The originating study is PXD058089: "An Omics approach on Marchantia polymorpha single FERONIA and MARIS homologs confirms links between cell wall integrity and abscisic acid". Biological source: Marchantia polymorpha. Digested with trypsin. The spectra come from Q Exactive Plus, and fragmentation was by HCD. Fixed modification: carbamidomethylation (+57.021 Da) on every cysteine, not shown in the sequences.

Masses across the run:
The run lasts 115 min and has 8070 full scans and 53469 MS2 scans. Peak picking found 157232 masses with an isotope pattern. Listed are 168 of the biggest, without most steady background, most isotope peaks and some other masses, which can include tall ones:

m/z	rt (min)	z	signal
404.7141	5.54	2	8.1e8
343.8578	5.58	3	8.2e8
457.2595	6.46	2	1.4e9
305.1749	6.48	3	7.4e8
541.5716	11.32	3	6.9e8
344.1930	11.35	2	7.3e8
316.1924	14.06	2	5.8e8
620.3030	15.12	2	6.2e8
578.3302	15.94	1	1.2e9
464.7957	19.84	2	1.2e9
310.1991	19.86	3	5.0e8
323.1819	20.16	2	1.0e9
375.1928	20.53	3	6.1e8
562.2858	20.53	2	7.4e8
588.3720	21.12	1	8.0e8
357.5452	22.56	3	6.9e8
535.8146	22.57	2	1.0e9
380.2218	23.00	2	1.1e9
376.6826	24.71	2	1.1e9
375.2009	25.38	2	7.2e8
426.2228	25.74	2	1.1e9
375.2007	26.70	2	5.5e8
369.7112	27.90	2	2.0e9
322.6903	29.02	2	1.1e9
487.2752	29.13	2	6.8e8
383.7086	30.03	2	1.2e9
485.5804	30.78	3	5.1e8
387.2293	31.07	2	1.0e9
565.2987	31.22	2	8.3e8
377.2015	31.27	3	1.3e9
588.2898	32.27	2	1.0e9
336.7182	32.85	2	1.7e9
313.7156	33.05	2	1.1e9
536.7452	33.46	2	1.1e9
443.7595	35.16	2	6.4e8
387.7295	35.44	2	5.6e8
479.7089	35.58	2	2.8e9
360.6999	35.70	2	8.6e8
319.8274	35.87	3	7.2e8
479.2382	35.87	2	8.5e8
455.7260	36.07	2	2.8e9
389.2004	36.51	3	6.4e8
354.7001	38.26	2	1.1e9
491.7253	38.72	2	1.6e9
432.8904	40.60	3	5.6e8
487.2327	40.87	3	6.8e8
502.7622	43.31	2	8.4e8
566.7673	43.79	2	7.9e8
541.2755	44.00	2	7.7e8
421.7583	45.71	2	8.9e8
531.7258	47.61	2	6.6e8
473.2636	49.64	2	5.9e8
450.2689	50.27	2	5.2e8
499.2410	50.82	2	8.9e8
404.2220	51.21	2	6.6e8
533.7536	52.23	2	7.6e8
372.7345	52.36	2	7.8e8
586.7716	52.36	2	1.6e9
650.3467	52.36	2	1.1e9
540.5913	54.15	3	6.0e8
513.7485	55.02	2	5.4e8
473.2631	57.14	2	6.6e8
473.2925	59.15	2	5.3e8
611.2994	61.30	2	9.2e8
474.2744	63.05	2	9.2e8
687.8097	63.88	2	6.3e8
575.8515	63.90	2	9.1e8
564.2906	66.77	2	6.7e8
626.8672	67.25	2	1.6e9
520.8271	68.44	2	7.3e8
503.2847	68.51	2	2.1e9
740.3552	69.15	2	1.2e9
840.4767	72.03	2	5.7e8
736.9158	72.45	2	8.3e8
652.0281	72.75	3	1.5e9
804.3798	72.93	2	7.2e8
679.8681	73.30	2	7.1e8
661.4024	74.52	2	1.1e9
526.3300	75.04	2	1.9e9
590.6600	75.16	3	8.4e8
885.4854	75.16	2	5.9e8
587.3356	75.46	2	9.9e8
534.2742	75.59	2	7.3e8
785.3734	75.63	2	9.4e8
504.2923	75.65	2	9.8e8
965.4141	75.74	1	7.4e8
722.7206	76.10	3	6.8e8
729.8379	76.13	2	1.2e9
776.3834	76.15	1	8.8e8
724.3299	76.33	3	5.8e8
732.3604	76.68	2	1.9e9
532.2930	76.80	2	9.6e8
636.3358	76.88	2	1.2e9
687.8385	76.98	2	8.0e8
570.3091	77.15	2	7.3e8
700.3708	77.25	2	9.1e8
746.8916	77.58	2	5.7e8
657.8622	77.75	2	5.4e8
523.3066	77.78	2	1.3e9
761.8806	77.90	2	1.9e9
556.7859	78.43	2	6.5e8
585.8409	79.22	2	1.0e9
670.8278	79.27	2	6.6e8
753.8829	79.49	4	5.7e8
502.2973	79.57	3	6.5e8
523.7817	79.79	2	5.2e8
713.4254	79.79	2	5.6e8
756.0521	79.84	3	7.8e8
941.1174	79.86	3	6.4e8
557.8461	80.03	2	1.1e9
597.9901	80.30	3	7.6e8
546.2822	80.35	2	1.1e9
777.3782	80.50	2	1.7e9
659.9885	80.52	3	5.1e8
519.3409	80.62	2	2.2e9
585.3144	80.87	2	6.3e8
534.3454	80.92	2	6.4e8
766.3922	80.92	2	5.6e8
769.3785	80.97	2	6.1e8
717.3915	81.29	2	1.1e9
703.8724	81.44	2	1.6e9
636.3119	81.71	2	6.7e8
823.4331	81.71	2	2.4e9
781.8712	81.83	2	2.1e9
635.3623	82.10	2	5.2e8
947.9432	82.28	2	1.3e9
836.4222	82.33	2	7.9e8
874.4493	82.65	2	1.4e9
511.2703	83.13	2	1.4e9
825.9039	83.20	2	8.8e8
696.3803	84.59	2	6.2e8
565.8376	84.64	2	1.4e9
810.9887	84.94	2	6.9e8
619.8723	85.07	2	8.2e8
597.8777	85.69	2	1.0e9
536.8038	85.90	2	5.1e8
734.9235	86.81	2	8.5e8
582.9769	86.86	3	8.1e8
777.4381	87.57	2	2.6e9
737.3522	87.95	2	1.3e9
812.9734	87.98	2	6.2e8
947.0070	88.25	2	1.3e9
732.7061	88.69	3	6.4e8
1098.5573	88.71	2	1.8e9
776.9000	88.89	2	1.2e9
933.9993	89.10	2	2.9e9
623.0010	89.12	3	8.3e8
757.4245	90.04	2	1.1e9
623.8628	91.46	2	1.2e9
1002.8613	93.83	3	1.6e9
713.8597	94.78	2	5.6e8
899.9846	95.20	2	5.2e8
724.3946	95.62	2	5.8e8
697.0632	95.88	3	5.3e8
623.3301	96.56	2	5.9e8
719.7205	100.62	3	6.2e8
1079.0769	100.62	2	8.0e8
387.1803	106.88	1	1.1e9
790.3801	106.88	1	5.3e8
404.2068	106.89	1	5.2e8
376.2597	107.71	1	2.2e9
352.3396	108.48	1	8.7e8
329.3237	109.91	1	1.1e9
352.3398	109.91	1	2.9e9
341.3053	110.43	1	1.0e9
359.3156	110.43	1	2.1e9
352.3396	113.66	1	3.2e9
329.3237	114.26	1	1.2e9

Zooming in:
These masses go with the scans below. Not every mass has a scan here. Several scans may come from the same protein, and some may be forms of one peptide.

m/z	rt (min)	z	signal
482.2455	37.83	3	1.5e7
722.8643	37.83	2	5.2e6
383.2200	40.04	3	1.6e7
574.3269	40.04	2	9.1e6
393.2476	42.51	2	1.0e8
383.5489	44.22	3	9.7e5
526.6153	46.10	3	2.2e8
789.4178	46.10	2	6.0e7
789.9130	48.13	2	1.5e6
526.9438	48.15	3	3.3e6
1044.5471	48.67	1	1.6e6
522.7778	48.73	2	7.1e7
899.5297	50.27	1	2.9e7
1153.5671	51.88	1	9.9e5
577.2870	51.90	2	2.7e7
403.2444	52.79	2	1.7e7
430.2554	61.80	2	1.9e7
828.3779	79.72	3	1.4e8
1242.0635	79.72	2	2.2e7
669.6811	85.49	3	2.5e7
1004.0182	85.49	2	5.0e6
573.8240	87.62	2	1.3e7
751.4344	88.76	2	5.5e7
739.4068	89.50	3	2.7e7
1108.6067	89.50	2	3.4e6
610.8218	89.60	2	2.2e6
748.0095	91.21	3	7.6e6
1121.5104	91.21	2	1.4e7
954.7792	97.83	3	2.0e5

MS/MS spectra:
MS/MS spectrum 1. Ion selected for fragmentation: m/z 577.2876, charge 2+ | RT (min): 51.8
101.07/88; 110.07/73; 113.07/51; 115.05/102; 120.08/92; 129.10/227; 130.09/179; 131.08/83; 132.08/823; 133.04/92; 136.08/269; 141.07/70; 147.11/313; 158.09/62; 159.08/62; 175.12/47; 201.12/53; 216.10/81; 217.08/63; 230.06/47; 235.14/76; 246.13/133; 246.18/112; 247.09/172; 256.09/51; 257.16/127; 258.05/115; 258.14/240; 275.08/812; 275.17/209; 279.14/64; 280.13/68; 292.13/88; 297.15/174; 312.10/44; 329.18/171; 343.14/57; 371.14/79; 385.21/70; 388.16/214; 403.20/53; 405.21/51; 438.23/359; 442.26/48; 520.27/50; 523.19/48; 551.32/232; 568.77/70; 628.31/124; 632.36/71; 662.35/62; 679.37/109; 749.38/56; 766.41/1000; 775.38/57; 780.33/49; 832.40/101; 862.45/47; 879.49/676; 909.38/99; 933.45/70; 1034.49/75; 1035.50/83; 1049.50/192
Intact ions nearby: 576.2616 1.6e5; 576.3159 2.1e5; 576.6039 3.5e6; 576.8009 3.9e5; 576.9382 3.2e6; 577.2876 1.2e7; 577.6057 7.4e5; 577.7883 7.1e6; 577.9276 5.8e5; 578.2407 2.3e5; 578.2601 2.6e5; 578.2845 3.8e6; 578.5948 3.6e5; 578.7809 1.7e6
Peaks accounted for: {"101.07": "imm Q", "129.10": "y1-H2O", "130.09": "y1-NH3", "133.04": "imm C(cam)", "136.08": "imm Y", "147.11": "y1", "201.12": "int(LS)", "216.10": "int(SQ)", "247.09": "a2", "257.16": "y2-H2O", "258.05": "b2-NH3", "258.14": "y2-NH3", "275.08": "b2", "275.17": "y2", "292.13": "int(YQ)", "329.18": "int(LSQ)", "371.14": "b3-NH3", "388.16": "b3", "405.21": "int(QLY)", "438.23": "y3", "442.26": "int(LSQL)", "520.27": "y8++", "551.32": "y4", "568.77": "parent-NH3++", "662.35": "y5-NH3", "679.37": "y5", "749.38": "y6-NH3", "766.41": "y6", "879.49": "y7"}
Suggested sequence: NCLSQLYQK
Estimated confidence: 0.99
Alternative assignments: none in contention
Protein: phosphoenolpyruvate carboxylase (AXG93_2442s1010, A0A176VE82)
Probably co-isolated: GTDTYGVTTGFGATSHR/3 at m/z 576.60, with b2 159.08, y1 175.12, y6 628.31, y7 775.38, y8 832.40, y9 933.45

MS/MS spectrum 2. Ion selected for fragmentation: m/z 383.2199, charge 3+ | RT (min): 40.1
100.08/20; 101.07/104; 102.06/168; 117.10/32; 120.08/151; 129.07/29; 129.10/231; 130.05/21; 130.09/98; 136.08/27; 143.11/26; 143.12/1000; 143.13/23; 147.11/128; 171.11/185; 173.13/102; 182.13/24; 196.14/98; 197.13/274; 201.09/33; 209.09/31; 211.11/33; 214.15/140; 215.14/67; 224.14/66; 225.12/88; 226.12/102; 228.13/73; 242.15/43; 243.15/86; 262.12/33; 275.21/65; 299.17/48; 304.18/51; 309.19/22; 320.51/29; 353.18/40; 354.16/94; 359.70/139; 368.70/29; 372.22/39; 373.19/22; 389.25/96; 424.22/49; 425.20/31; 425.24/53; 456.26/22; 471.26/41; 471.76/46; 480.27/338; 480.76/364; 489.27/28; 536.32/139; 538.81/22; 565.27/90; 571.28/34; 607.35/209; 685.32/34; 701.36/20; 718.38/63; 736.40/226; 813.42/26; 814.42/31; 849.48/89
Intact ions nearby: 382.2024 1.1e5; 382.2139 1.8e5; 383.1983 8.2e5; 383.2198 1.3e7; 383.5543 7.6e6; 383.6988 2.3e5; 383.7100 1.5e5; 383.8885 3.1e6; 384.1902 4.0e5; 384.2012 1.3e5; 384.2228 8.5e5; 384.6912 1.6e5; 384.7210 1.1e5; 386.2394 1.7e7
Peaks accounted for: {"101.07": "imm Q", "102.06": "imm E", "120.08": "imm F", "129.10": "y1-H2O", "130.09": "y1-NH3", "143.12": "a2", "147.11": "y1", "171.11": "b2", "201.09": "int(EA)", "214.15": "int(QL-CO)", "228.13": "int(VQ)", "242.15": "int(QL)", "262.12": "int(FN)", "275.21": "y2", "299.17": "b3", "304.18": "y5++", "359.70": "y6-H2O++", "368.70": "y6++", "372.22": "y3-NH3", "389.25": "y3", "425.24": "y7++", "480.27": "y8-H2O++", "480.76": "y8-NH3++", "489.27": "y8++", "536.32": "y4", "538.81": "y9++", "607.35": "y5", "718.38": "y6-H2O", "736.40": "y6", "849.48": "y7"}
Suggested sequence: AVQLEAFNKK
Estimated confidence: 0.99
Alternative assignments: none in contention
Protein: phosphoenolpyruvate carboxylase (AXG93_2442s1010, A0A176VE82)

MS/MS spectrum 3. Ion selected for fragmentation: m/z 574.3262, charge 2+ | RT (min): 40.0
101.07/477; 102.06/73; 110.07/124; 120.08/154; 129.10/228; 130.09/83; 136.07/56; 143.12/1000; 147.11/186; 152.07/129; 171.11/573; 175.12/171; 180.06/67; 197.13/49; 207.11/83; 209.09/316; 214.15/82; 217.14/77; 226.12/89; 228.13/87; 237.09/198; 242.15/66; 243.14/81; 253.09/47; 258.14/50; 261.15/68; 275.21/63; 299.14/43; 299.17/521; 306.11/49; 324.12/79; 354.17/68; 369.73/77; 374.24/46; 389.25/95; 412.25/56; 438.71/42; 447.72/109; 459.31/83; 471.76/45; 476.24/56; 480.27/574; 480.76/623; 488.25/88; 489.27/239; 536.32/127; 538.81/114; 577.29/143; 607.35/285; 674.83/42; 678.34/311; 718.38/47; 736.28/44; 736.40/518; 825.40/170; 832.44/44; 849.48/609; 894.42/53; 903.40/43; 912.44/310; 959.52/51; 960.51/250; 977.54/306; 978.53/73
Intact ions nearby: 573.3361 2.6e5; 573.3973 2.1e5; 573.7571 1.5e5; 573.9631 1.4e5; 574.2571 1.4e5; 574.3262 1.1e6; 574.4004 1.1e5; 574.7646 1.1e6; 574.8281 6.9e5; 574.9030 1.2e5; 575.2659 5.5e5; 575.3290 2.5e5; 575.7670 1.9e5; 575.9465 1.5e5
The same neutral mass as scan 2, in a different charge state and at about the same time. Shared peaks include that scan's y2, y3, y4, y5, y6, y7, y8++ and y9++.
Peaks accounted for: {"101.07": "imm Q", "102.06": "imm E", "120.08": "imm F", "129.10": "y1-H2O", "130.09": "y1-NH3", "143.12": "a2", "147.11": "y1", "171.11": "b2", "214.15": "int(QL-CO)", "228.13": "int(VQ)", "242.15": "int(QL)", "243.14": "int(NK)", "275.21": "y2", "299.17": "b3", "389.25": "y3", "412.25": "b4", "480.27": "y8-H2O++", "480.76": "y8-NH3++", "489.27": "y8++", "536.32": "y4", "538.81": "y9++", "607.35": "y5", "718.38": "y6-H2O", "736.40": "y6", "849.48": "y7", "959.52": "y8-H2O", "960.51": "y8-NH3", "977.54": "y8"}
Suggested sequence: AVQLEAFNKK
Estimated confidence: 0.99
Alternative assignments: none in contention
Protein: phosphoenolpyruvate carboxylase (AXG93_2442s1010, A0A176VE82)

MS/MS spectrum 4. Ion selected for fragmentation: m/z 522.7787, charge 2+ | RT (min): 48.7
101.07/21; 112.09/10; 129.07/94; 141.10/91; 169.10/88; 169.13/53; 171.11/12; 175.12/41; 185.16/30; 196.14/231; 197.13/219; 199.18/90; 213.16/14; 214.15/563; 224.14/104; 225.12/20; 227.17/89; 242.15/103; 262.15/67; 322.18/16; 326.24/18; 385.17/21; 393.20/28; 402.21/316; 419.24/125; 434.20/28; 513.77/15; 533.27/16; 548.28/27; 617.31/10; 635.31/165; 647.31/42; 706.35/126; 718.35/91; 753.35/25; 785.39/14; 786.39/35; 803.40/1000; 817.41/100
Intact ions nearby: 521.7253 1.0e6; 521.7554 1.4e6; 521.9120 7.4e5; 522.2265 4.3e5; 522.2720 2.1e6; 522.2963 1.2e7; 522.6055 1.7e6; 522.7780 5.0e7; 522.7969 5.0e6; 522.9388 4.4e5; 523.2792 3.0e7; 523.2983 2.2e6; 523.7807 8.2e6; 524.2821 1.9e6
Peaks accounted for: {"101.07": "a1", "112.09": "imm R-NH3", "141.10": "int(PA-CO)", "169.10": "int(PA)", "175.12": "y1", "214.15": "a2", "224.14": "b2-H2O", "225.12": "b2-NH3", "242.15": "b2", "322.18": "b3-NH3", "385.17": "int(PASE)", "393.20": "y7-H2O++", "402.21": "y7++", "419.24": "y3", "513.77": "parent-H2O++", "548.28": "y4", "617.31": "y5-H2O", "635.31": "y5", "706.35": "y6", "785.39": "y7-H2O", "803.40": "y7"}
Suggested sequence: QIPASEPFR
Estimated confidence: 0.99
Alternative assignments: none in contention
Protein: phosphoenolpyruvate carboxylase (AXG93_2442s1010, A0A176VE82)
Probably co-isolated: LLVANVGDSR/2 at m/z 522.30, with b2 227.17, y2 262.15, b3 326.24, y4 434.20, y5 533.27, y6 647.31, y7 718.35, y8 817.41

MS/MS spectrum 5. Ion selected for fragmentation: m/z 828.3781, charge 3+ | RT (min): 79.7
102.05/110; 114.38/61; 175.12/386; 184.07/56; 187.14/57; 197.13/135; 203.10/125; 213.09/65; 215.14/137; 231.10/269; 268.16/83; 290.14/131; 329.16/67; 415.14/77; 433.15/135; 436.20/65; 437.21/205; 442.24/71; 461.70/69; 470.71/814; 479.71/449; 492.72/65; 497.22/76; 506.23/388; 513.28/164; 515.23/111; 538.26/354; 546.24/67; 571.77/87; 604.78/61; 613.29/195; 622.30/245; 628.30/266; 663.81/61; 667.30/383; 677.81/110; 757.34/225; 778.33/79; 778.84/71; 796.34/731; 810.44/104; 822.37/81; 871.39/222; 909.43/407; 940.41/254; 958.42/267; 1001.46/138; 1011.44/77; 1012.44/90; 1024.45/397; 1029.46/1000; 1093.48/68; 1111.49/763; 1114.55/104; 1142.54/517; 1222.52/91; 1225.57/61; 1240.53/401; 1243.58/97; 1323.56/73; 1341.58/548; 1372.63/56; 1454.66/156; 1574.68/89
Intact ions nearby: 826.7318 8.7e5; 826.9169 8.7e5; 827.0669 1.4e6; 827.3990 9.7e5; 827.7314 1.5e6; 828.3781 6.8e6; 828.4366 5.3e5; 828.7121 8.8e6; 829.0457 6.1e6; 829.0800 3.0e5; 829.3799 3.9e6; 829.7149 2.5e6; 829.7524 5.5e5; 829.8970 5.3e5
Peaks accounted for: {"102.05": "imm E", "175.12": "y1", "187.14": "int(LT-CO)", "197.13": "int(LT-H2O)", "203.10": "int(TE-CO)", "213.09": "int(TE-H2O)", "215.14": "int(LT)", "231.10": "int(TE)", "290.14": "y2", "329.16": "b3", "433.15": "int(TESD)", "436.20": "b8++", "437.21": "y3", "442.24": "b4", "470.71": "b9-H2O++", "479.71": "b9++", "506.23": "b10-H2O++", "513.28": "b5", "515.23": "b10++", "538.26": "y4", "571.77": "b11++", "613.29": "b12-H2O++", "622.30": "b12++", "628.30": "b6", "667.30": "y5", "677.81": "b13-H2O++", "757.34": "b7", "778.33": "y6-H2O", "778.84": "b15-H2O++", "796.34": "y6", "822.37": "parent-H2O+++", "871.39": "b8", "909.43": "y7", "940.41": "b9-H2O", "958.42": "b9", "1001.46": "a10", "1011.44": "b10-H2O", "1012.44": "b10-NH3", "1024.45": "y8", "1029.46": "b10", "1093.48": "y9-H2O", "1111.49": "y9", "1114.55": "a11", "1142.54": "b11", "1222.52": "y10-H2O", "1225.57": "b12-H2O", "1240.53": "y10", "1243.58": "b12", "1323.56": "y11-H2O", "1341.58": "y11", "1372.63": "b13", "1454.66": "y12", "1574.68": "b15"}
Suggested sequence: RGDLADENSALTESDIEETFDR
Estimated confidence: 0.99
Alternative assignments: none in contention
Protein: phosphoenolpyruvate carboxylase (AXG93_2442s1010, A0A176VE82)

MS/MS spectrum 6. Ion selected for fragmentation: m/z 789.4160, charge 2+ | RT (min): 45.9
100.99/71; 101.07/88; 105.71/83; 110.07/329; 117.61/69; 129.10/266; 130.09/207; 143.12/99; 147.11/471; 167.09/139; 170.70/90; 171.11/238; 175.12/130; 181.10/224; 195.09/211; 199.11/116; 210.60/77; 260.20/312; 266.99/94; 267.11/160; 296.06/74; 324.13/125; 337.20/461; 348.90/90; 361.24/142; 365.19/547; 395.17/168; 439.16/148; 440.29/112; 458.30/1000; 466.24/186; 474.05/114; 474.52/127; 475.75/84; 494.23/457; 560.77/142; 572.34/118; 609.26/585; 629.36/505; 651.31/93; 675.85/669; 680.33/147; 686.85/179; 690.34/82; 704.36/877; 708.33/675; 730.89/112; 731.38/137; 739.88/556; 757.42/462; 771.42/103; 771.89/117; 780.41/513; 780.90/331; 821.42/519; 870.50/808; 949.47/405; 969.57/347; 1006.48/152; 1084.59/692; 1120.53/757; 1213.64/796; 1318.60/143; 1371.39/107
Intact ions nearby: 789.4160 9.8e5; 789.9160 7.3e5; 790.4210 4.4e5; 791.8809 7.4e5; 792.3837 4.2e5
Peaks accounted for: {"101.07": "imm Q", "110.07": "imm H", "129.10": "y1-H2O", "130.09": "y1-NH3", "143.12": "a2", "147.11": "y1", "167.09": "int(GH-CO)", "171.11": "b2", "181.10": "int(PT-H2O)", "195.09": "int(GH)", "199.11": "int(PT)", "260.20": "y2", "267.11": "int(HE)", "324.13": "int(GHE)", "337.20": "a4", "361.24": "y3", "365.19": "b4", "395.17": "int(AGHE)", "439.16": "int(GHED)", "440.29": "y4-H2O", "458.30": "y4", "466.24": "b9-H2O++", "494.23": "b5", "560.77": "b11++", "572.34": "y5", "609.26": "b6", "629.36": "y6", "651.31": "b13-NH3++", "675.85": "y12++", "704.36": "y13++", "708.33": "b7", "730.89": "y14-H2O++", "731.38": "y14-H2O++ M+1", "739.88": "y14++", "757.42": "y7", "780.41": "parent-H2O++", "780.90": "parent-NH3++", "821.42": "b8", "870.50": "y8", "949.47": "b9", "969.57": "y9", "1006.48": "b10", "1084.59": "y10", "1120.53": "b11", "1213.64": "y11"}
Suggested sequence: VAGHEDVLQGNPTLK
Estimated confidence: 0.99
Alternative assignments: none in contention
Protein: phosphoenolpyruvate carboxylase (AXG93_2442s1010, A0A176VE82)

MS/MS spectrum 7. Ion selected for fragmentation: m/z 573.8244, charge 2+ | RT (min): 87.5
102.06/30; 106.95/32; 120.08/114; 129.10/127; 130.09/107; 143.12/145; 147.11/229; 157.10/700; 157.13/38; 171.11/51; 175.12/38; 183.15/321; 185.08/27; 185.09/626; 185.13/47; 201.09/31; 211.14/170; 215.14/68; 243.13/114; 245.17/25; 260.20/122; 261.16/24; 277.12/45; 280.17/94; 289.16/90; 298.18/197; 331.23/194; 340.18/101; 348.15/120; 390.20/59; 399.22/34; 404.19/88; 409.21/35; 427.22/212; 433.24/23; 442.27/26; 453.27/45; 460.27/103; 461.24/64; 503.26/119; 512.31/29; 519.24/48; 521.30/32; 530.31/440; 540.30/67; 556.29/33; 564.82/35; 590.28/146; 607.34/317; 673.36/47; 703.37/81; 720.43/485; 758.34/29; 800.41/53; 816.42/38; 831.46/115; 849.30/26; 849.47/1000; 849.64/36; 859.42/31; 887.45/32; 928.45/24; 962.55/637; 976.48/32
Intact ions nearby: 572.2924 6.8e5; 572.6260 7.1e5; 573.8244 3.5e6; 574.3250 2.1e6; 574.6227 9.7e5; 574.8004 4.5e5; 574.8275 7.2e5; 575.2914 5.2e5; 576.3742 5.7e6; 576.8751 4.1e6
Peaks accounted for: {"102.06": "imm E", "120.08": "imm F", "129.10": "y1-H2O", "130.09": "y1-NH3", "147.11": "y1", "157.10": "a2", "157.13": "int(AL-CO)", "183.15": "int(PI-CO)", "185.09": "b2", "185.13": "int(AL)", "201.09": "int(EA)", "211.14": "int(PI)", "215.14": "int(IE-CO)", "243.13": "int(IE)", "260.20": "y2", "261.16": "int(IF)", "277.12": "int(FE)", "280.17": "b3-H2O", "298.18": "b3", "331.23": "y3", "340.18": "int(PIE)", "348.15": "int(FEA)", "390.20": "int(EIF)", "399.22": "a4", "409.21": "b4-H2O", "427.22": "b4", "442.27": "y4-H2O", "453.27": "int(PIEI)", "460.27": "y4", "461.24": "int(IFEA)", "512.31": "a5", "519.24": "int(EIFE)", "521.30": "y9-H2O++", "530.31": "y9++", "540.30": "b5", "564.82": "parent-H2O++", "607.34": "y5", "720.43": "y6", "816.42": "b7", "831.46": "y7-H2O", "849.47": "y7", "887.45": "b8", "962.55": "y8"}
Suggested sequence: SPIEIFEALK
Estimated confidence: 0.99
Alternative assignments: none in contention
Protein: phosphoenolpyruvate carboxylase (AXG93_2442s1010, A0A176VE82)

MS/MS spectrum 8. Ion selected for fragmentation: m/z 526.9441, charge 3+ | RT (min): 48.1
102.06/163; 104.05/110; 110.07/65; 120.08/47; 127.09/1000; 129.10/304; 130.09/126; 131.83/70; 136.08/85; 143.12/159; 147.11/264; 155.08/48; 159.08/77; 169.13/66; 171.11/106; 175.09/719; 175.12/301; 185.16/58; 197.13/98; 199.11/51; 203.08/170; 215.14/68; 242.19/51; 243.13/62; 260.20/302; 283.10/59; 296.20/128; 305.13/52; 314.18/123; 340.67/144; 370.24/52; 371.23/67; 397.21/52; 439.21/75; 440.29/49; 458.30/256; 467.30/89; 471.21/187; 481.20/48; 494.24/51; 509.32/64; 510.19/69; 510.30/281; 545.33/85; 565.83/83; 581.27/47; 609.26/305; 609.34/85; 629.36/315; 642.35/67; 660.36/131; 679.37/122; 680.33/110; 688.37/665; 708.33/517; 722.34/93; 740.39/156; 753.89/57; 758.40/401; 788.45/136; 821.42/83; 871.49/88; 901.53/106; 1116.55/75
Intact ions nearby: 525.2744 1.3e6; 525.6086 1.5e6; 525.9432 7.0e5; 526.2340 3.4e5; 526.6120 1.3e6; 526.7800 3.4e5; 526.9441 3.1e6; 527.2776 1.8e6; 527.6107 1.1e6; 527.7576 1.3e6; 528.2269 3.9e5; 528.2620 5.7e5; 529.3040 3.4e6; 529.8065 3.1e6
Against scan 6, the neutral mass is about 0.99 Da heavier. The peaks in common include that scan's b5, b6, b7, b8, y1, y2, y4 and y6. Shifted by that mass: that scan's y7 to 758.40, y8 to 871.49.
Peaks accounted for: {"102.06": "imm E", "110.07": "imm H", "129.10": "y1-H2O", "130.09": "y1-NH3", "143.12": "a2", "147.11": "y1", "171.11": "b2", "242.19": "y2-H2O", "260.20": "y2", "305.13": "b6++", "440.29": "y4-H2O", "458.30": "y4", "481.20": "int(HEDV)", "494.24": "b5", "581.27": "a6", "609.26": "b6", "629.36": "y6", "680.33": "a7", "708.33": "b7", "758.40": "y7", "821.42": "b8", "871.49": "y8"}
Suggested sequence: VAGHEDVLQ(deam)GNPTLK
Estimated confidence: 0.98
Alternative assignments: none in contention
Protein: phosphoenolpyruvate carboxylase (AXG93_2442s1010, A0A176VE82)

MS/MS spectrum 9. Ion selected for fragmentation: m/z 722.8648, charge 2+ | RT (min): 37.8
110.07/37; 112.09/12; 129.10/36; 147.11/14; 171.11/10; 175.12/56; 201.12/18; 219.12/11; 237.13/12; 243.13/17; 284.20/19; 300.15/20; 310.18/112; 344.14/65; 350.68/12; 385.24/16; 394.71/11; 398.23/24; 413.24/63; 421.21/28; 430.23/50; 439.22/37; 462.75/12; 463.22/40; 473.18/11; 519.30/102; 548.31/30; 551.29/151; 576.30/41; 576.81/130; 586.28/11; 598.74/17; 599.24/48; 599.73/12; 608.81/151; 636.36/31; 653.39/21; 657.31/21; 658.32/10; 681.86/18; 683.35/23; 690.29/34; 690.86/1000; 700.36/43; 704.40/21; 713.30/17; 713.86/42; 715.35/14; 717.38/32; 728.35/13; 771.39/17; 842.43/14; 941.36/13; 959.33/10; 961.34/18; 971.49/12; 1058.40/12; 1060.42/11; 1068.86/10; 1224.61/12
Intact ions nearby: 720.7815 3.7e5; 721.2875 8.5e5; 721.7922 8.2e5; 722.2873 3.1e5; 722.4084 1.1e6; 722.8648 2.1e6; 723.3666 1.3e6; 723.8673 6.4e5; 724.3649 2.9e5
Peaks accounted for: {"112.09": "imm R-NH3", "175.12": "y1", "201.12": "a2", "344.14": "b3", "350.68": "y6-NH3++", "394.71": "y7++", "398.23": "y8-CH4SO++", "430.23": "y8++", "439.22": "b4-H2O", "519.30": "y10-CH4SO++", "551.29": "y10++", "576.81": "y11-CH4SO++", "586.28": "b5", "608.81": "y11++", "653.39": "y6-CH4SO", "657.31": "b6", "690.86": "parent-CH4SO++", "700.36": "y6-NH3", "713.86": "parent-H2O++", "717.38": "y6", "728.35": "b7", "771.39": "y7-NH3", "842.43": "y8-NH3"}
Suggested sequence: LDDLEAAPAAM(ox)RR
Estimated confidence: 0.99
Alternative assignments: none in contention
Protein: phosphoenolpyruvate carboxylase (AXG93_2442s1010, A0A176VE82)

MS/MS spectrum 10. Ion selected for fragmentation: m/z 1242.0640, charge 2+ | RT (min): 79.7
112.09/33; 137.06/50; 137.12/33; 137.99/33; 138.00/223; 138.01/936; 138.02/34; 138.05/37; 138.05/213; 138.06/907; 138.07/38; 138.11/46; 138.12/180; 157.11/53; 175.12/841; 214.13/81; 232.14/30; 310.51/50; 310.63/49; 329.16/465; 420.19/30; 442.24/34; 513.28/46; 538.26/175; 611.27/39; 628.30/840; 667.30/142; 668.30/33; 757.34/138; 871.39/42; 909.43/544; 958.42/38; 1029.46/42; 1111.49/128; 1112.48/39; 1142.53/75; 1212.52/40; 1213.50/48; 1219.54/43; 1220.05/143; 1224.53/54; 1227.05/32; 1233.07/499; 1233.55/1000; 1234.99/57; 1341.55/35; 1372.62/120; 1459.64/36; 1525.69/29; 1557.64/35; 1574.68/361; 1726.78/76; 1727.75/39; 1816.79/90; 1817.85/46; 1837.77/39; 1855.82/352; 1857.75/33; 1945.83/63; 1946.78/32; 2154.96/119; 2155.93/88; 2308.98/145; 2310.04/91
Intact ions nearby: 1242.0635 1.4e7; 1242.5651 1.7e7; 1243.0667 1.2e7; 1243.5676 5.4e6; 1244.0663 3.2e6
The same neutral mass as scan 5, in a different charge state and at about the same time. Recurring here: scan 5's b11, b13, b15, y1, y4, y5, y7 and y9.
Peaks accounted for: {"112.09": "imm R-NH3", "157.11": "y1-H2O", "175.12": "y1", "214.13": "b2", "329.16": "b3", "420.19": "y3-NH3", "442.24": "b4", "513.28": "b5", "538.26": "y4", "611.27": "b6-NH3", "628.30": "b6", "667.30": "y5", "757.34": "b7", "871.39": "b8", "909.43": "y7", "958.42": "b9", "1029.46": "b10", "1111.49": "y9", "1142.53": "b11", "1233.07": "parent-H2O++", "1233.55": "parent-NH3++", "1372.62": "b13", "1459.64": "b14", "1525.69": "y13", "1557.64": "b15-NH3", "1574.68": "b15", "1726.78": "y15", "1816.79": "b17", "1855.82": "y16", "1945.83": "b18", "2154.96": "y19", "2308.98": "b21"}
Suggested sequence: RGDLADENSALTESDIEETFDR
Estimated confidence: 0.99
Alternative assignments: none in contention
Protein: phosphoenolpyruvate carboxylase (AXG93_2442s1010, A0A176VE82)

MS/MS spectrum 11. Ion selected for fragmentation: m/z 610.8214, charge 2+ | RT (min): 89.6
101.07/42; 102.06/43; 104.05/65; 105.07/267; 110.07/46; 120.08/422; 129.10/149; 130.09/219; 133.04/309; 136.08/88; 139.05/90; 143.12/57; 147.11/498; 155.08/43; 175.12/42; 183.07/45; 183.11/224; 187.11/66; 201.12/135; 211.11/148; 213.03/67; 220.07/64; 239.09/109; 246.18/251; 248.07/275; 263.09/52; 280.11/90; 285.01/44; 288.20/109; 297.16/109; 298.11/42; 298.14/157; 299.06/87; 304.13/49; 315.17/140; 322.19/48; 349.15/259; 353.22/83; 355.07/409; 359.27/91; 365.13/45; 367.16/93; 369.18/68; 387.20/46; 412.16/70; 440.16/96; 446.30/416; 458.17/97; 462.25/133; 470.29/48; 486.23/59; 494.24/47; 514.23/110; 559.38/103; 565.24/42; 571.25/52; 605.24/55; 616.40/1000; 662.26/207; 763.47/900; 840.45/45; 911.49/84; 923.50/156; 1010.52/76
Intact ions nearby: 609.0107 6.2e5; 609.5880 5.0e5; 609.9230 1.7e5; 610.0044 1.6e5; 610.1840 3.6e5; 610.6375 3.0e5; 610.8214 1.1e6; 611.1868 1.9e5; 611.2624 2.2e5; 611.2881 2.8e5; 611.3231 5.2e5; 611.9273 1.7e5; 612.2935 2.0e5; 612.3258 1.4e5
Peaks accounted for: {"101.07": "imm Q", "120.08": "imm F", "129.10": "y1-H2O", "130.09": "y1-NH3", "133.04": "imm C(cam)", "147.11": "y1", "183.11": "a2", "187.11": "int(VS)", "201.12": "int(LS)", "211.11": "b2", "220.07": "int(SC-CO)", "246.18": "y2", "248.07": "int(SC)", "298.14": "b3", "359.27": "y3", "365.13": "int(CFG)", "440.16": "b4-H2O", "446.30": "y4", "458.17": "b4", "462.25": "y8++", "559.38": "y5", "605.24": "b5", "616.40": "y6", "662.26": "b6", "763.47": "y7", "923.50": "y8", "1010.52": "y9"}
Suggested sequence: (pyro)-QVSCFGLSLVK
Estimated confidence: 0.99
Alternative assignments: none in contention
Protein: phosphoenolpyruvate carboxylase (AXG93_2442s1010, A0A176VE82)

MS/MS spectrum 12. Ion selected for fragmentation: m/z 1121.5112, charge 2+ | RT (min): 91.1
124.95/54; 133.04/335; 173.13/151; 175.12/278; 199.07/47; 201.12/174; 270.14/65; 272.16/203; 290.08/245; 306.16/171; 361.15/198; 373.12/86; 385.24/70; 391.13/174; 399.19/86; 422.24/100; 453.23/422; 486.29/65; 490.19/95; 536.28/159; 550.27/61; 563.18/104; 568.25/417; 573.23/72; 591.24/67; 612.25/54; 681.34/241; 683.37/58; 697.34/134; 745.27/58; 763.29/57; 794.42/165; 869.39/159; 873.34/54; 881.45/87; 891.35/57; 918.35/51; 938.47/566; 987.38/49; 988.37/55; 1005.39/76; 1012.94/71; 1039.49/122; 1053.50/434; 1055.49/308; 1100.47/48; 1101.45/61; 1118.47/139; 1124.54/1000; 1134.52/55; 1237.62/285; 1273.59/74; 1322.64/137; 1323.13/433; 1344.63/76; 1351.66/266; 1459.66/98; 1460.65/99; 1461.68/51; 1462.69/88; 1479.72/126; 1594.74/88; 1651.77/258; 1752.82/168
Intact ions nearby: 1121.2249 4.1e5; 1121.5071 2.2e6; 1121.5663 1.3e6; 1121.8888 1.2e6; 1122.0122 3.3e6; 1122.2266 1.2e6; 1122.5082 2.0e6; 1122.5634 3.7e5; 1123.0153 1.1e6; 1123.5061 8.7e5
Peaks accounted for: {"133.04": "imm C(cam)", "173.13": "a2", "175.12": "y1", "201.12": "b2", "290.08": "int(CE)", "306.16": "y2", "361.15": "b3", "373.12": "int(CET-H2O)", "391.13": "int(CET)", "453.23": "y3", "490.19": "b4", "568.25": "y4", "573.23": "b5-H2O", "591.24": "b5", "681.34": "y5", "745.27": "b7-H2O", "763.29": "b7", "794.42": "y6", "873.34": "b8-H2O", "881.45": "y7", "891.35": "b8", "938.47": "y8", "987.38": "b9-H2O", "988.37": "b9-NH3", "1005.39": "b9", "1012.94": "y18-NH3++", "1053.50": "y9", "1100.47": "b10-H2O", "1101.45": "b10-NH3", "1118.47": "b10", "1124.54": "y10", "1237.62": "y11", "1351.66": "y12", "1462.69": "y13-NH3", "1479.72": "y13", "1594.74": "y14", "1651.77": "y15", "1752.82": "y16"}
Suggested sequence: SLCETGDQNIADGSLLDFMR
Estimated confidence: 0.99
Alternative assignments: none in contention
Protein: phosphoenolpyruvate carboxylase (AXG93_2442s1010, A0A176VE82)

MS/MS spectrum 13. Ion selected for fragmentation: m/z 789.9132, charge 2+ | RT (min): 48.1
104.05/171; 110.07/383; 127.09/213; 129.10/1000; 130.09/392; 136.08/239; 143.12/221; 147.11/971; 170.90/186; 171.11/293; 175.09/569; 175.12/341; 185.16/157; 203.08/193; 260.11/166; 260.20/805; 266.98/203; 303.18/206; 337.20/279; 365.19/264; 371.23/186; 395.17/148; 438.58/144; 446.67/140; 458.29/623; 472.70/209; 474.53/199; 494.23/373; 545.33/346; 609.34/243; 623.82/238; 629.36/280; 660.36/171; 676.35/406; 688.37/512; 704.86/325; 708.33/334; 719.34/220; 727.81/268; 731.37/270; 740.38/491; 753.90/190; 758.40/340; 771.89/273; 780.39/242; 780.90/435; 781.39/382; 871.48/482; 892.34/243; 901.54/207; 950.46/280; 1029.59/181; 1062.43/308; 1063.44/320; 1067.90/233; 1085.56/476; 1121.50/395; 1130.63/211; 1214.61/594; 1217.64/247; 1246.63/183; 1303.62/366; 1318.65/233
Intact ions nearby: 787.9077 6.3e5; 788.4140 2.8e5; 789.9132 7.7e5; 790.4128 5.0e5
Same neutral mass as scan 8, at another charge and at about the same time. The peaks in common include that scan's b5, b7, y1, y2, y4, y6, y7 and y8.
Peaks accounted for: {"110.07": "imm H", "129.10": "y1-H2O", "130.09": "y1-NH3", "143.12": "a2", "147.11": "y1", "171.11": "b2", "260.20": "y2", "337.20": "a4", "365.19": "b4", "395.17": "int(AGHE)", "458.29": "y4", "494.23": "b5", "629.36": "y6", "676.35": "y12++", "704.86": "y13++", "708.33": "b7", "731.37": "y14-H2O++", "740.38": "y14++", "758.40": "y7", "780.90": "parent-H2O++", "781.39": "parent-NH3++", "871.48": "y8", "950.46": "b9", "1085.56": "y10", "1121.50": "b11", "1214.61": "y11"}
Suggested sequence: VAGHEDVLQ(deam)GNPTLK
Estimated confidence: 0.95
Alternative assignments: none in contention
Protein: phosphoenolpyruvate carboxylase (AXG93_2442s1010, A0A176VE82)

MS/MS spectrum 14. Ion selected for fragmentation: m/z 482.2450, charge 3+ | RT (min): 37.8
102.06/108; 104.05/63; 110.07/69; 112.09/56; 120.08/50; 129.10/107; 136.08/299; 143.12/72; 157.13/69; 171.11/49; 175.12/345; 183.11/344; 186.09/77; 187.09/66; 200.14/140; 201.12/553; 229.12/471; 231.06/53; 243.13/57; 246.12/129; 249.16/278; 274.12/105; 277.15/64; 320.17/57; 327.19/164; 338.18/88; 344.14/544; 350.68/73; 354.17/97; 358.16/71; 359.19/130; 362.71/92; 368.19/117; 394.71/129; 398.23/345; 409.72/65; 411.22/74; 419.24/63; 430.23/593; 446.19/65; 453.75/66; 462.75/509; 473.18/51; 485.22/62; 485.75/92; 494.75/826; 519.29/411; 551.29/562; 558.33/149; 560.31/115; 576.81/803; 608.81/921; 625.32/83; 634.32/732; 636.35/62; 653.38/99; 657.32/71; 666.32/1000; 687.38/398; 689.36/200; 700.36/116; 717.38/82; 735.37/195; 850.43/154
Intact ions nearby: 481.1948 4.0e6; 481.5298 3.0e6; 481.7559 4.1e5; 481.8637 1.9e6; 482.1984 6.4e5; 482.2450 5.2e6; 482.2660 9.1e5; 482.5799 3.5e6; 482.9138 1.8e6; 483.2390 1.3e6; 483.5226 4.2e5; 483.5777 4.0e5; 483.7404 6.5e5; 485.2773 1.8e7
Same neutral mass as scan 9, at another charge and at about the same time. The peaks in common include that scan's b3, y1, y6, y7++, y8++, y10++ and y11++.
Peaks accounted for: {"102.06": "imm E", "104.05": "imm M", "112.09": "imm R-NH3", "175.12": "y1", "201.12": "a2", "229.12": "b2", "231.06": "int(DD)", "243.13": "int(LE)", "327.19": "y6-CH4SO++", "344.14": "b3", "350.68": "y6-NH3++", "358.16": "int(DLE)", "359.19": "y6++", "362.71": "y7-CH4SO++", "394.71": "y7++", "398.23": "y8-CH4SO++", "430.23": "y8++", "462.75": "y9-CH4SO++", "473.18": "int(DDLE)", "485.75": "y9-H2O++", "494.75": "y9++", "519.29": "y10-CH4SO++", "551.29": "y10++", "576.81": "y11-CH4SO++", "608.81": "y11++", "634.32": "y12-CH4SO++", "653.38": "y6-CH4SO", "666.32": "y12++", "700.36": "y6-NH3", "717.38": "y6"}
Suggested sequence: LDDLEAAPAAM(ox)RR
Estimated confidence: 0.99
Alternative assignments: none in contention
Protein: phosphoenolpyruvate carboxylase (AXG93_2442s1010, A0A176VE82)

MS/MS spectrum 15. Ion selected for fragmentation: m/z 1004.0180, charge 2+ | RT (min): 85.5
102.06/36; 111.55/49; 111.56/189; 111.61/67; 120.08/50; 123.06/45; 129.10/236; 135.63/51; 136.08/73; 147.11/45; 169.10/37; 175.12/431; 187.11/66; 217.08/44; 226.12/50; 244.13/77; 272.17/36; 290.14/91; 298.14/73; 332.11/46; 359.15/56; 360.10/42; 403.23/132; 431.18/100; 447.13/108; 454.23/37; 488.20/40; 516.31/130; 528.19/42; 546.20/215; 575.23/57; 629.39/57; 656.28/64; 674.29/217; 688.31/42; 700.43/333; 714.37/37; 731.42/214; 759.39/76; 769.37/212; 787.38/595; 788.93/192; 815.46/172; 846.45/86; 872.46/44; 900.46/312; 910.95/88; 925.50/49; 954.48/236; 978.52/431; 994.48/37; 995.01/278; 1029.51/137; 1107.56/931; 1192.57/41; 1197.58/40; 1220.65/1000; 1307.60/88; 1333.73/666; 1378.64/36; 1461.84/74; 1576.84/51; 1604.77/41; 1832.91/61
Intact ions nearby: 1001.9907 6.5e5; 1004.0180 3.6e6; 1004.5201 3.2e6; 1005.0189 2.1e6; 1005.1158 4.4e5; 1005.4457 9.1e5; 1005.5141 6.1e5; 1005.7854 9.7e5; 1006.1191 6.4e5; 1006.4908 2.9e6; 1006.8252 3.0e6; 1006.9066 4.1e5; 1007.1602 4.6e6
Peaks accounted for: {"102.06": "imm E", "136.08": "imm Y", "169.10": "b2-H2O", "175.12": "y1", "187.11": "b2", "217.08": "int(SE)", "244.13": "int(DK)", "290.14": "y2", "298.14": "b3-H2O", "332.11": "int(SED)", "359.15": "int(DDK)", "360.10": "int(EDD)", "403.23": "y3", "431.18": "b4", "447.13": "int(SEDD)", "488.20": "int(EDDK)", "516.31": "y4", "528.19": "b5-H2O", "546.20": "b5", "629.39": "y5", "656.28": "b6-H2O", "674.29": "b6", "700.43": "y6", "731.42": "y12++", "759.39": "a7", "769.37": "b7-H2O", "787.38": "b7", "788.93": "y13++", "815.46": "y7", "846.45": "y14++", "872.46": "a8", "900.46": "b8", "954.48": "y16++", "978.52": "y8", "995.01": "parent-H2O++", "1029.51": "b9", "1107.56": "y9", "1192.57": "b10", "1220.65": "y10", "1307.60": "b11", "1333.73": "y11", "1378.64": "b12", "1832.91": "b16"}
Suggested sequence: VSEDDKLIEYDALLLDR
Estimated confidence: 0.99
Alternative assignments: none in contention
Protein: phosphoenolpyruvate carboxylase (AXG93_2442s1010, A0A176VE82)

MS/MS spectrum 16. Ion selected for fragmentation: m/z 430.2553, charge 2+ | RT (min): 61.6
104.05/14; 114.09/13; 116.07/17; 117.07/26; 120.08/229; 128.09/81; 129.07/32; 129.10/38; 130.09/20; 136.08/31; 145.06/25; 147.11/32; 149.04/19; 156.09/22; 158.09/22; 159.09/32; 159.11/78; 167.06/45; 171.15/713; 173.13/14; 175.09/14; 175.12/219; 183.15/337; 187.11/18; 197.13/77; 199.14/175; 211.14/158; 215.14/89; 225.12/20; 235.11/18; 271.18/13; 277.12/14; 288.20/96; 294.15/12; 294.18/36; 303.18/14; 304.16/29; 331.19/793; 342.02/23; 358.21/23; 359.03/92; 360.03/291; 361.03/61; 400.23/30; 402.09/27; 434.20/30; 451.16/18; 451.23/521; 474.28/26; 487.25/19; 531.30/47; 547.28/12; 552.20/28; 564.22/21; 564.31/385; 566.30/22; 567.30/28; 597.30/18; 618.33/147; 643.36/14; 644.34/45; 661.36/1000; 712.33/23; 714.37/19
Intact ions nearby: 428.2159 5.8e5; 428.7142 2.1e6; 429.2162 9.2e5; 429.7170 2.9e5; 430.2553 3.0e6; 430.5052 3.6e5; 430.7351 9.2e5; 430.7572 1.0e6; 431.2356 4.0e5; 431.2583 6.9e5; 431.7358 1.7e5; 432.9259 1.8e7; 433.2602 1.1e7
Peaks accounted for: {"120.08": "imm F", "158.09": "y1-NH3", "171.15": "a2", "175.12": "y1", "183.15": "int(PL-CO)", "197.13": "int(VP)", "199.14": "b2", "211.14": "int(PL)", "277.12": "int(FE)", "304.16": "y2", "331.19": "y5++", "358.21": "int(PLF)", "434.20": "y3-NH3", "451.23": "y3", "487.25": "int(PLFE)", "547.28": "y4-NH3", "564.31": "y4", "644.34": "y5-NH3", "661.36": "y5"}
Suggested sequence: VVPLFER
Estimated confidence: 0.99
Alternative assignments: none in contention
Protein: phosphoenolpyruvate carboxylase (AXG93_2442s1010, A0A176VE82)

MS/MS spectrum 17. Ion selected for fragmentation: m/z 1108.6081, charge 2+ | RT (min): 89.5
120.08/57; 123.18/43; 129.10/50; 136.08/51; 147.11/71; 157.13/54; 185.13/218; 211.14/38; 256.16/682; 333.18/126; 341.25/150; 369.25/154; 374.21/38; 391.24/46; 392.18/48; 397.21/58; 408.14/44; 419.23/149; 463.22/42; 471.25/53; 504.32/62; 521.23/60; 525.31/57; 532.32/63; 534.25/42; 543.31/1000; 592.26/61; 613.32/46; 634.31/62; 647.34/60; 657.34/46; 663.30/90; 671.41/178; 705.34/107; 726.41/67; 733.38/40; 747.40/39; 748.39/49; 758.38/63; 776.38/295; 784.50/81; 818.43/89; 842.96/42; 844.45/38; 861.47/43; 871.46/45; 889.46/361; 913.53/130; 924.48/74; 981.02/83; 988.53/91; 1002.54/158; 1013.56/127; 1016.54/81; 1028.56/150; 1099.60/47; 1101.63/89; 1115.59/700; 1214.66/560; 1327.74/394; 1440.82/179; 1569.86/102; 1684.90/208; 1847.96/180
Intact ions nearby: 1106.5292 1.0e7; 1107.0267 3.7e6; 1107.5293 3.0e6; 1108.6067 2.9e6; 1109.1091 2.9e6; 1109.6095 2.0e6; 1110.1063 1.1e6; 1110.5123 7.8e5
Peaks accounted for: {"129.10": "y1-H2O", "136.08": "imm Y", "147.11": "y1", "157.13": "a2", "185.13": "b2", "211.14": "int(PL)", "256.16": "b3", "333.18": "y3", "341.25": "a4", "369.25": "b4", "392.18": "int(LYD)", "397.21": "int(PLGE)", "408.14": "int(YDE)", "419.23": "int(AALY)", "463.22": "int(ALYD)", "471.25": "int(DELL)", "504.32": "a5", "525.31": "y5-H2O", "532.32": "b5", "543.31": "y5", "647.34": "b6", "671.41": "y6", "758.38": "b7-H2O", "776.38": "b7", "784.50": "y7", "842.96": "y15++", "861.47": "a8", "871.46": "b8-H2O", "889.46": "b8", "913.53": "y8", "924.48": "y16++", "981.02": "y17++", "1002.54": "b9", "1016.54": "y18++", "1028.56": "y9", "1099.60": "parent-H2O++", "1101.63": "b10", "1115.59": "y10", "1214.66": "y11", "1327.74": "y12", "1440.82": "y13", "1569.86": "y14", "1684.90": "y15", "1847.96": "y16"}
Suggested sequence: IAALYDELLVSDELKPLGEK
Estimated confidence: 0.99
Alternative assignments: none in contention
Protein: phosphoenolpyruvate carboxylase (AXG93_2442s1010, A0A176VE82)

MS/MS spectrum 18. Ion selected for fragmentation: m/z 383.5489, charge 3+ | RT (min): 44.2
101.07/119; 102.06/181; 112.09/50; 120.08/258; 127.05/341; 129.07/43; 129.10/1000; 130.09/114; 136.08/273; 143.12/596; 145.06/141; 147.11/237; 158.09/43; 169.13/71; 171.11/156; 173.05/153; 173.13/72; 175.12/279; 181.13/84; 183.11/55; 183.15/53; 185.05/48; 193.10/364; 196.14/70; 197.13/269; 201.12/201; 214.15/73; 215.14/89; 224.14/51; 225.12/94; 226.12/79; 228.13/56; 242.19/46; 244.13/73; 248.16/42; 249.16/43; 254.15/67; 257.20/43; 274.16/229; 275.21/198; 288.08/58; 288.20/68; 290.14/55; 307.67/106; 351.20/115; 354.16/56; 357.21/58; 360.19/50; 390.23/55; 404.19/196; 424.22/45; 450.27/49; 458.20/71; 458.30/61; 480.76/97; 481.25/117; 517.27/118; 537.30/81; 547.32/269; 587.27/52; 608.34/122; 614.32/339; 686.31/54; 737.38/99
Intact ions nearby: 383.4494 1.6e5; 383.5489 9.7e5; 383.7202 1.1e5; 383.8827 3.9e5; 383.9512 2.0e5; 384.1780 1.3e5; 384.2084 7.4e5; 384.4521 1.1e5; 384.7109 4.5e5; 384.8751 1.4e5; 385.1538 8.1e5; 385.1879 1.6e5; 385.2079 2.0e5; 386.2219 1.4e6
Relative to scan 2, the neutral mass is about 0.99 Da heavier. Shared peaks include that scan's b2, y1 and y2. Shifted by that mass: scan 2's y3 to 390.23, y4 to 537.30, y5 to 608.34, y6 to 737.38.
Peaks accounted for: {"101.07": "imm Q", "102.06": "imm E", "120.08": "imm F", "129.10": "y1-H2O", "130.09": "y1-NH3", "143.12": "a2", "147.11": "y1", "171.11": "b2", "257.20": "y2-H2O", "275.21": "y2", "360.19": "y6-H2O++", "390.23": "y3", "480.76": "y8-H2O++", "481.25": "y8-NH3++", "537.30": "y4", "608.34": "y5", "737.38": "y6"}
Suggested sequence: AVQLEAFN(deam)KK
Estimated confidence: 0.99
Alternative assignments: none in contention
Protein: phosphoenolpyruvate carboxylase (AXG93_2442s1010, A0A176VE82)

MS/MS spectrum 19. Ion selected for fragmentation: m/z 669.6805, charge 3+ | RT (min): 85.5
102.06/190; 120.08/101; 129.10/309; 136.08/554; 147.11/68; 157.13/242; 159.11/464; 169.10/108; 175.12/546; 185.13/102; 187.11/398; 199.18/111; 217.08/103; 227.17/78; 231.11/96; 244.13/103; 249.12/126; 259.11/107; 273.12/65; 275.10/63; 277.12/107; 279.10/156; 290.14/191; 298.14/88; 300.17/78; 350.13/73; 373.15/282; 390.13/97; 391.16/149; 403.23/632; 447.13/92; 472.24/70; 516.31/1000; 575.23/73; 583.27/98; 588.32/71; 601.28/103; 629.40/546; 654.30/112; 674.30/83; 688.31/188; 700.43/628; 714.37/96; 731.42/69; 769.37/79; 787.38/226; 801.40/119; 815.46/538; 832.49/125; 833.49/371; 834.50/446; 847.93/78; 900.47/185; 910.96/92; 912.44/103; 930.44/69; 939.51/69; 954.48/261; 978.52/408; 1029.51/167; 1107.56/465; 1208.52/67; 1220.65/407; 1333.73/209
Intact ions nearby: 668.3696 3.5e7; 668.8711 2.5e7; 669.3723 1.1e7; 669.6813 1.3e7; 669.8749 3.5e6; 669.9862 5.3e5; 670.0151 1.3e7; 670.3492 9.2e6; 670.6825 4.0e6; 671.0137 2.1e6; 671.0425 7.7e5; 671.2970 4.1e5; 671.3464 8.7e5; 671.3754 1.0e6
The same neutral mass as scan 15, in a different charge state and at about the same time. The peaks in common include that scan's y6, y7, y8, y9, y10, y11, y12++ and y16++.
Peaks accounted for: {"102.06": "imm E", "136.08": "imm Y", "157.13": "int(AL-CO)", "159.11": "a2", "169.10": "b2-H2O", "175.12": "y1", "185.13": "int(AL)", "187.11": "b2", "199.18": "int(LI-CO)", "217.08": "int(SE)", "227.17": "int(LI)", "244.13": "int(DK)", "273.12": "y2-NH3", "279.10": "int(YD)", "290.14": "y2", "298.14": "b3-H2O", "350.13": "int(YDA)", "403.23": "y3", "447.13": "int(SEDD)", "472.24": "int(DDKL)", "516.31": "y4", "629.40": "y5", "654.30": "b11++", "674.30": "b6", "700.43": "y6", "731.42": "y12++", "769.37": "b7-H2O", "787.38": "b7", "815.46": "y7", "900.47": "b8", "910.96": "y15++", "954.48": "y16++", "978.52": "y8", "1029.51": "b9", "1107.56": "y9", "1220.65": "y10", "1333.73": "y11"}
Suggested sequence: VSEDDKLIEYDALLLDR
Estimated confidence: 0.99
Alternative assignments: none in contention
Protein: phosphoenolpyruvate carboxylase (AXG93_2442s1010, A0A176VE82)

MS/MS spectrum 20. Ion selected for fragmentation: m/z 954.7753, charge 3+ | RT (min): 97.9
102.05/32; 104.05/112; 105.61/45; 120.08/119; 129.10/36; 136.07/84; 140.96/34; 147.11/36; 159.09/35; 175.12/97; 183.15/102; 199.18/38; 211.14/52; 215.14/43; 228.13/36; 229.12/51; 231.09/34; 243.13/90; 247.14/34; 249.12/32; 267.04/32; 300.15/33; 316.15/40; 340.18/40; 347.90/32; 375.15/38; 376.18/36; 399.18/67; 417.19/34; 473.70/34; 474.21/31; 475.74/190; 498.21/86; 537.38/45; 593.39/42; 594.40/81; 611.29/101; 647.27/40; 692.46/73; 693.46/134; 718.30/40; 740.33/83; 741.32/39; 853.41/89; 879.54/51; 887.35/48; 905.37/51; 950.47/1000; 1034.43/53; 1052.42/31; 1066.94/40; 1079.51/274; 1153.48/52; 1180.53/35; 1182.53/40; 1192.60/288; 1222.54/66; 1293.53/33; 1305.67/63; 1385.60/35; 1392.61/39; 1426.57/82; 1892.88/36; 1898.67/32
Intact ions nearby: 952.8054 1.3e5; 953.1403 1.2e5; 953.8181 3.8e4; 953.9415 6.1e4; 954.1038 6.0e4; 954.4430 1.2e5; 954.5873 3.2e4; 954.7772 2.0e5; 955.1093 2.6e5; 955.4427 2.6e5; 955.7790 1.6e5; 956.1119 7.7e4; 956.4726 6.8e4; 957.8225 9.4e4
Peaks accounted for: {"102.05": "imm E", "104.05": "imm M", "120.08": "imm F", "136.07": "imm Y", "175.12": "y1", "183.15": "int(PL-CO)", "211.14": "int(PL)", "215.14": "int(IT)", "229.12": "int(DI)", "231.09": "int(TE)", "243.13": "int(LE)", "249.12": "int(TF)", "316.15": "b3", "340.18": "int(LEP)", "375.15": "int(TSAD)", "399.18": "b4-H2O", "417.19": "b4", "475.74": "y7++", "498.21": "y3", "611.29": "y4", "740.33": "y5", "853.41": "y6", "887.35": "b8-H2O", "905.37": "b8", "950.47": "y7", "1034.43": "b9-H2O", "1052.42": "b9", "1079.51": "y8", "1153.48": "b10", "1192.60": "y9", "1293.53": "b12-H2O", "1305.67": "y10", "1426.57": "b13"}
Suggested sequence: SDITEEETFTSADMILEPLELCYR
Estimated confidence: 0.99
Alternative assignments: none in contention
Protein: phosphoenolpyruvate carboxylase (AXG93_2442s1010, A0A176VE82)

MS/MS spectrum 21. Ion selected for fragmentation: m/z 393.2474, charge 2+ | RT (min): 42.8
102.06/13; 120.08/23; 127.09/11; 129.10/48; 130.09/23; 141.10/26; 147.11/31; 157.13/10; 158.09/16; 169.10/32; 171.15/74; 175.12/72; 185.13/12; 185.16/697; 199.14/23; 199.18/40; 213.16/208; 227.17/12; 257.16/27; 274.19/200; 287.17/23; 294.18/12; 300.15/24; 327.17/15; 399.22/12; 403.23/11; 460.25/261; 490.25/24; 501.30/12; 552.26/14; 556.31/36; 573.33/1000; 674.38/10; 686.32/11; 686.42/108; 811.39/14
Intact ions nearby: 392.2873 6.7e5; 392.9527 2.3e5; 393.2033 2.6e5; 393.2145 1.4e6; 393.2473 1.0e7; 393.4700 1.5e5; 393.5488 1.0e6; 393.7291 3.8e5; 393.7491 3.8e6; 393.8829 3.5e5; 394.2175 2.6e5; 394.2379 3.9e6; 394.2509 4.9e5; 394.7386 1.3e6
Peaks accounted for: {"102.06": "imm E", "158.09": "y1-NH3", "175.12": "y1", "185.16": "a2", "199.18": "int(IL-CO)", "213.16": "b2", "227.17": "int(IL)", "257.16": "y2-NH3", "274.19": "y2", "287.17": "y5++", "300.15": "int(LGE)", "399.22": "int(LGEV)", "403.23": "y3", "460.25": "y4", "556.31": "y5-NH3", "573.33": "y5", "686.42": "y6"}
Suggested sequence: VILGEVR
Estimated confidence: 0.99
Alternative assignments: none in contention
Protein: phosphoenolpyruvate carboxylase (AXG93_2442s1010, A0A176VE82)

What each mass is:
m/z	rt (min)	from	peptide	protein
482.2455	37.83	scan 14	LDDLEAAPAAM(ox)RR	phosphoenolpyruvate carboxylase (A0A176VE82)
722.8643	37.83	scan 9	LDDLEAAPAAM(ox)RR	phosphoenolpyruvate carboxylase (A0A176VE82)
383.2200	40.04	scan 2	AVQLEAFNKK	phosphoenolpyruvate carboxylase (A0A176VE82)
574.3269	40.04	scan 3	AVQLEAFNKK	phosphoenolpyruvate carboxylase (A0A176VE82)
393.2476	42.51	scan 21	VILGEVR	phosphoenolpyruvate carboxylase (A0A176VE82)
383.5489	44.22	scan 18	AVQLEAFN(deam)KK	phosphoenolpyruvate carboxylase (A0A176VE82)
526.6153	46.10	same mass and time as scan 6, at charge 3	VAGHEDVLQGNPTLK	phosphoenolpyruvate carboxylase (A0A176VE82)
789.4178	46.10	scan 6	VAGHEDVLQGNPTLK	phosphoenolpyruvate carboxylase (A0A176VE82)
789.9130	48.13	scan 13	VAGHEDVLQ(deam)GNPTLK	phosphoenolpyruvate carboxylase (A0A176VE82)
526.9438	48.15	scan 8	VAGHEDVLQ(deam)GNPTLK	phosphoenolpyruvate carboxylase (A0A176VE82)
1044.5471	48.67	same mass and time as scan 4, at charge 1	QIPASEPFR	phosphoenolpyruvate carboxylase (A0A176VE82)
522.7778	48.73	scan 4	QIPASEPFR	phosphoenolpyruvate carboxylase (A0A176VE82)
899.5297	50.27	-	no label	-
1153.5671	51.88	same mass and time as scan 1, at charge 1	NCLSQLYQK	phosphoenolpyruvate carboxylase (A0A176VE82)
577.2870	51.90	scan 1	NCLSQLYQK	phosphoenolpyruvate carboxylase (A0A176VE82)
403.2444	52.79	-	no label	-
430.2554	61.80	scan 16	VVPLFER	phosphoenolpyruvate carboxylase (A0A176VE82)
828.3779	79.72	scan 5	RGDLADENSALTESDIEETFDR	phosphoenolpyruvate carboxylase (A0A176VE82)
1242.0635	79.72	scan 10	RGDLADENSALTESDIEETFDR	phosphoenolpyruvate carboxylase (A0A176VE82)
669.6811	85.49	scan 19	VSEDDKLIEYDALLLDR	phosphoenolpyruvate carboxylase (A0A176VE82)
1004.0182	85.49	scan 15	VSEDDKLIEYDALLLDR	phosphoenolpyruvate carboxylase (A0A176VE82)
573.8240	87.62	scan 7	SPIEIFEALK	phosphoenolpyruvate carboxylase (A0A176VE82)
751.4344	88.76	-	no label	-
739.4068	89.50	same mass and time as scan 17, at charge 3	IAALYDELLVSDELKPLGEK	phosphoenolpyruvate carboxylase (A0A176VE82)
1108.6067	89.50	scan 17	IAALYDELLVSDELKPLGEK	phosphoenolpyruvate carboxylase (A0A176VE82)
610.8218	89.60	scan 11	(pyro)-QVSCFGLSLVK	phosphoenolpyruvate carboxylase (A0A176VE82)
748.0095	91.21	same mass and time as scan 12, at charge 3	SLCETGDQNIADGSLLDFMR	phosphoenolpyruvate carboxylase (A0A176VE82)
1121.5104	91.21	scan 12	SLCETGDQNIADGSLLDFMR	phosphoenolpyruvate carboxylase (A0A176VE82)
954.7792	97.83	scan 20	SDITEEETFTSADMILEPLELCYR	phosphoenolpyruvate carboxylase (A0A176VE82)

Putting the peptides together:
- Scans 1, 2, 3, 4, 5, 6, 7, 8, 9, 10, 11, 12, 13, 14, 15, 16, 17, 18, 19, 20 and 21: 14 peptides of phosphoenolpyruvate carboxylase (AXG93_2442s1010, A0A176VE82). These scans cover residues 291-307, 393-414, 422-431, 460-468, 608-617, 628-643, 662-716, 825-844, 1104-1123 and 1138-1152 of its 1279 residues.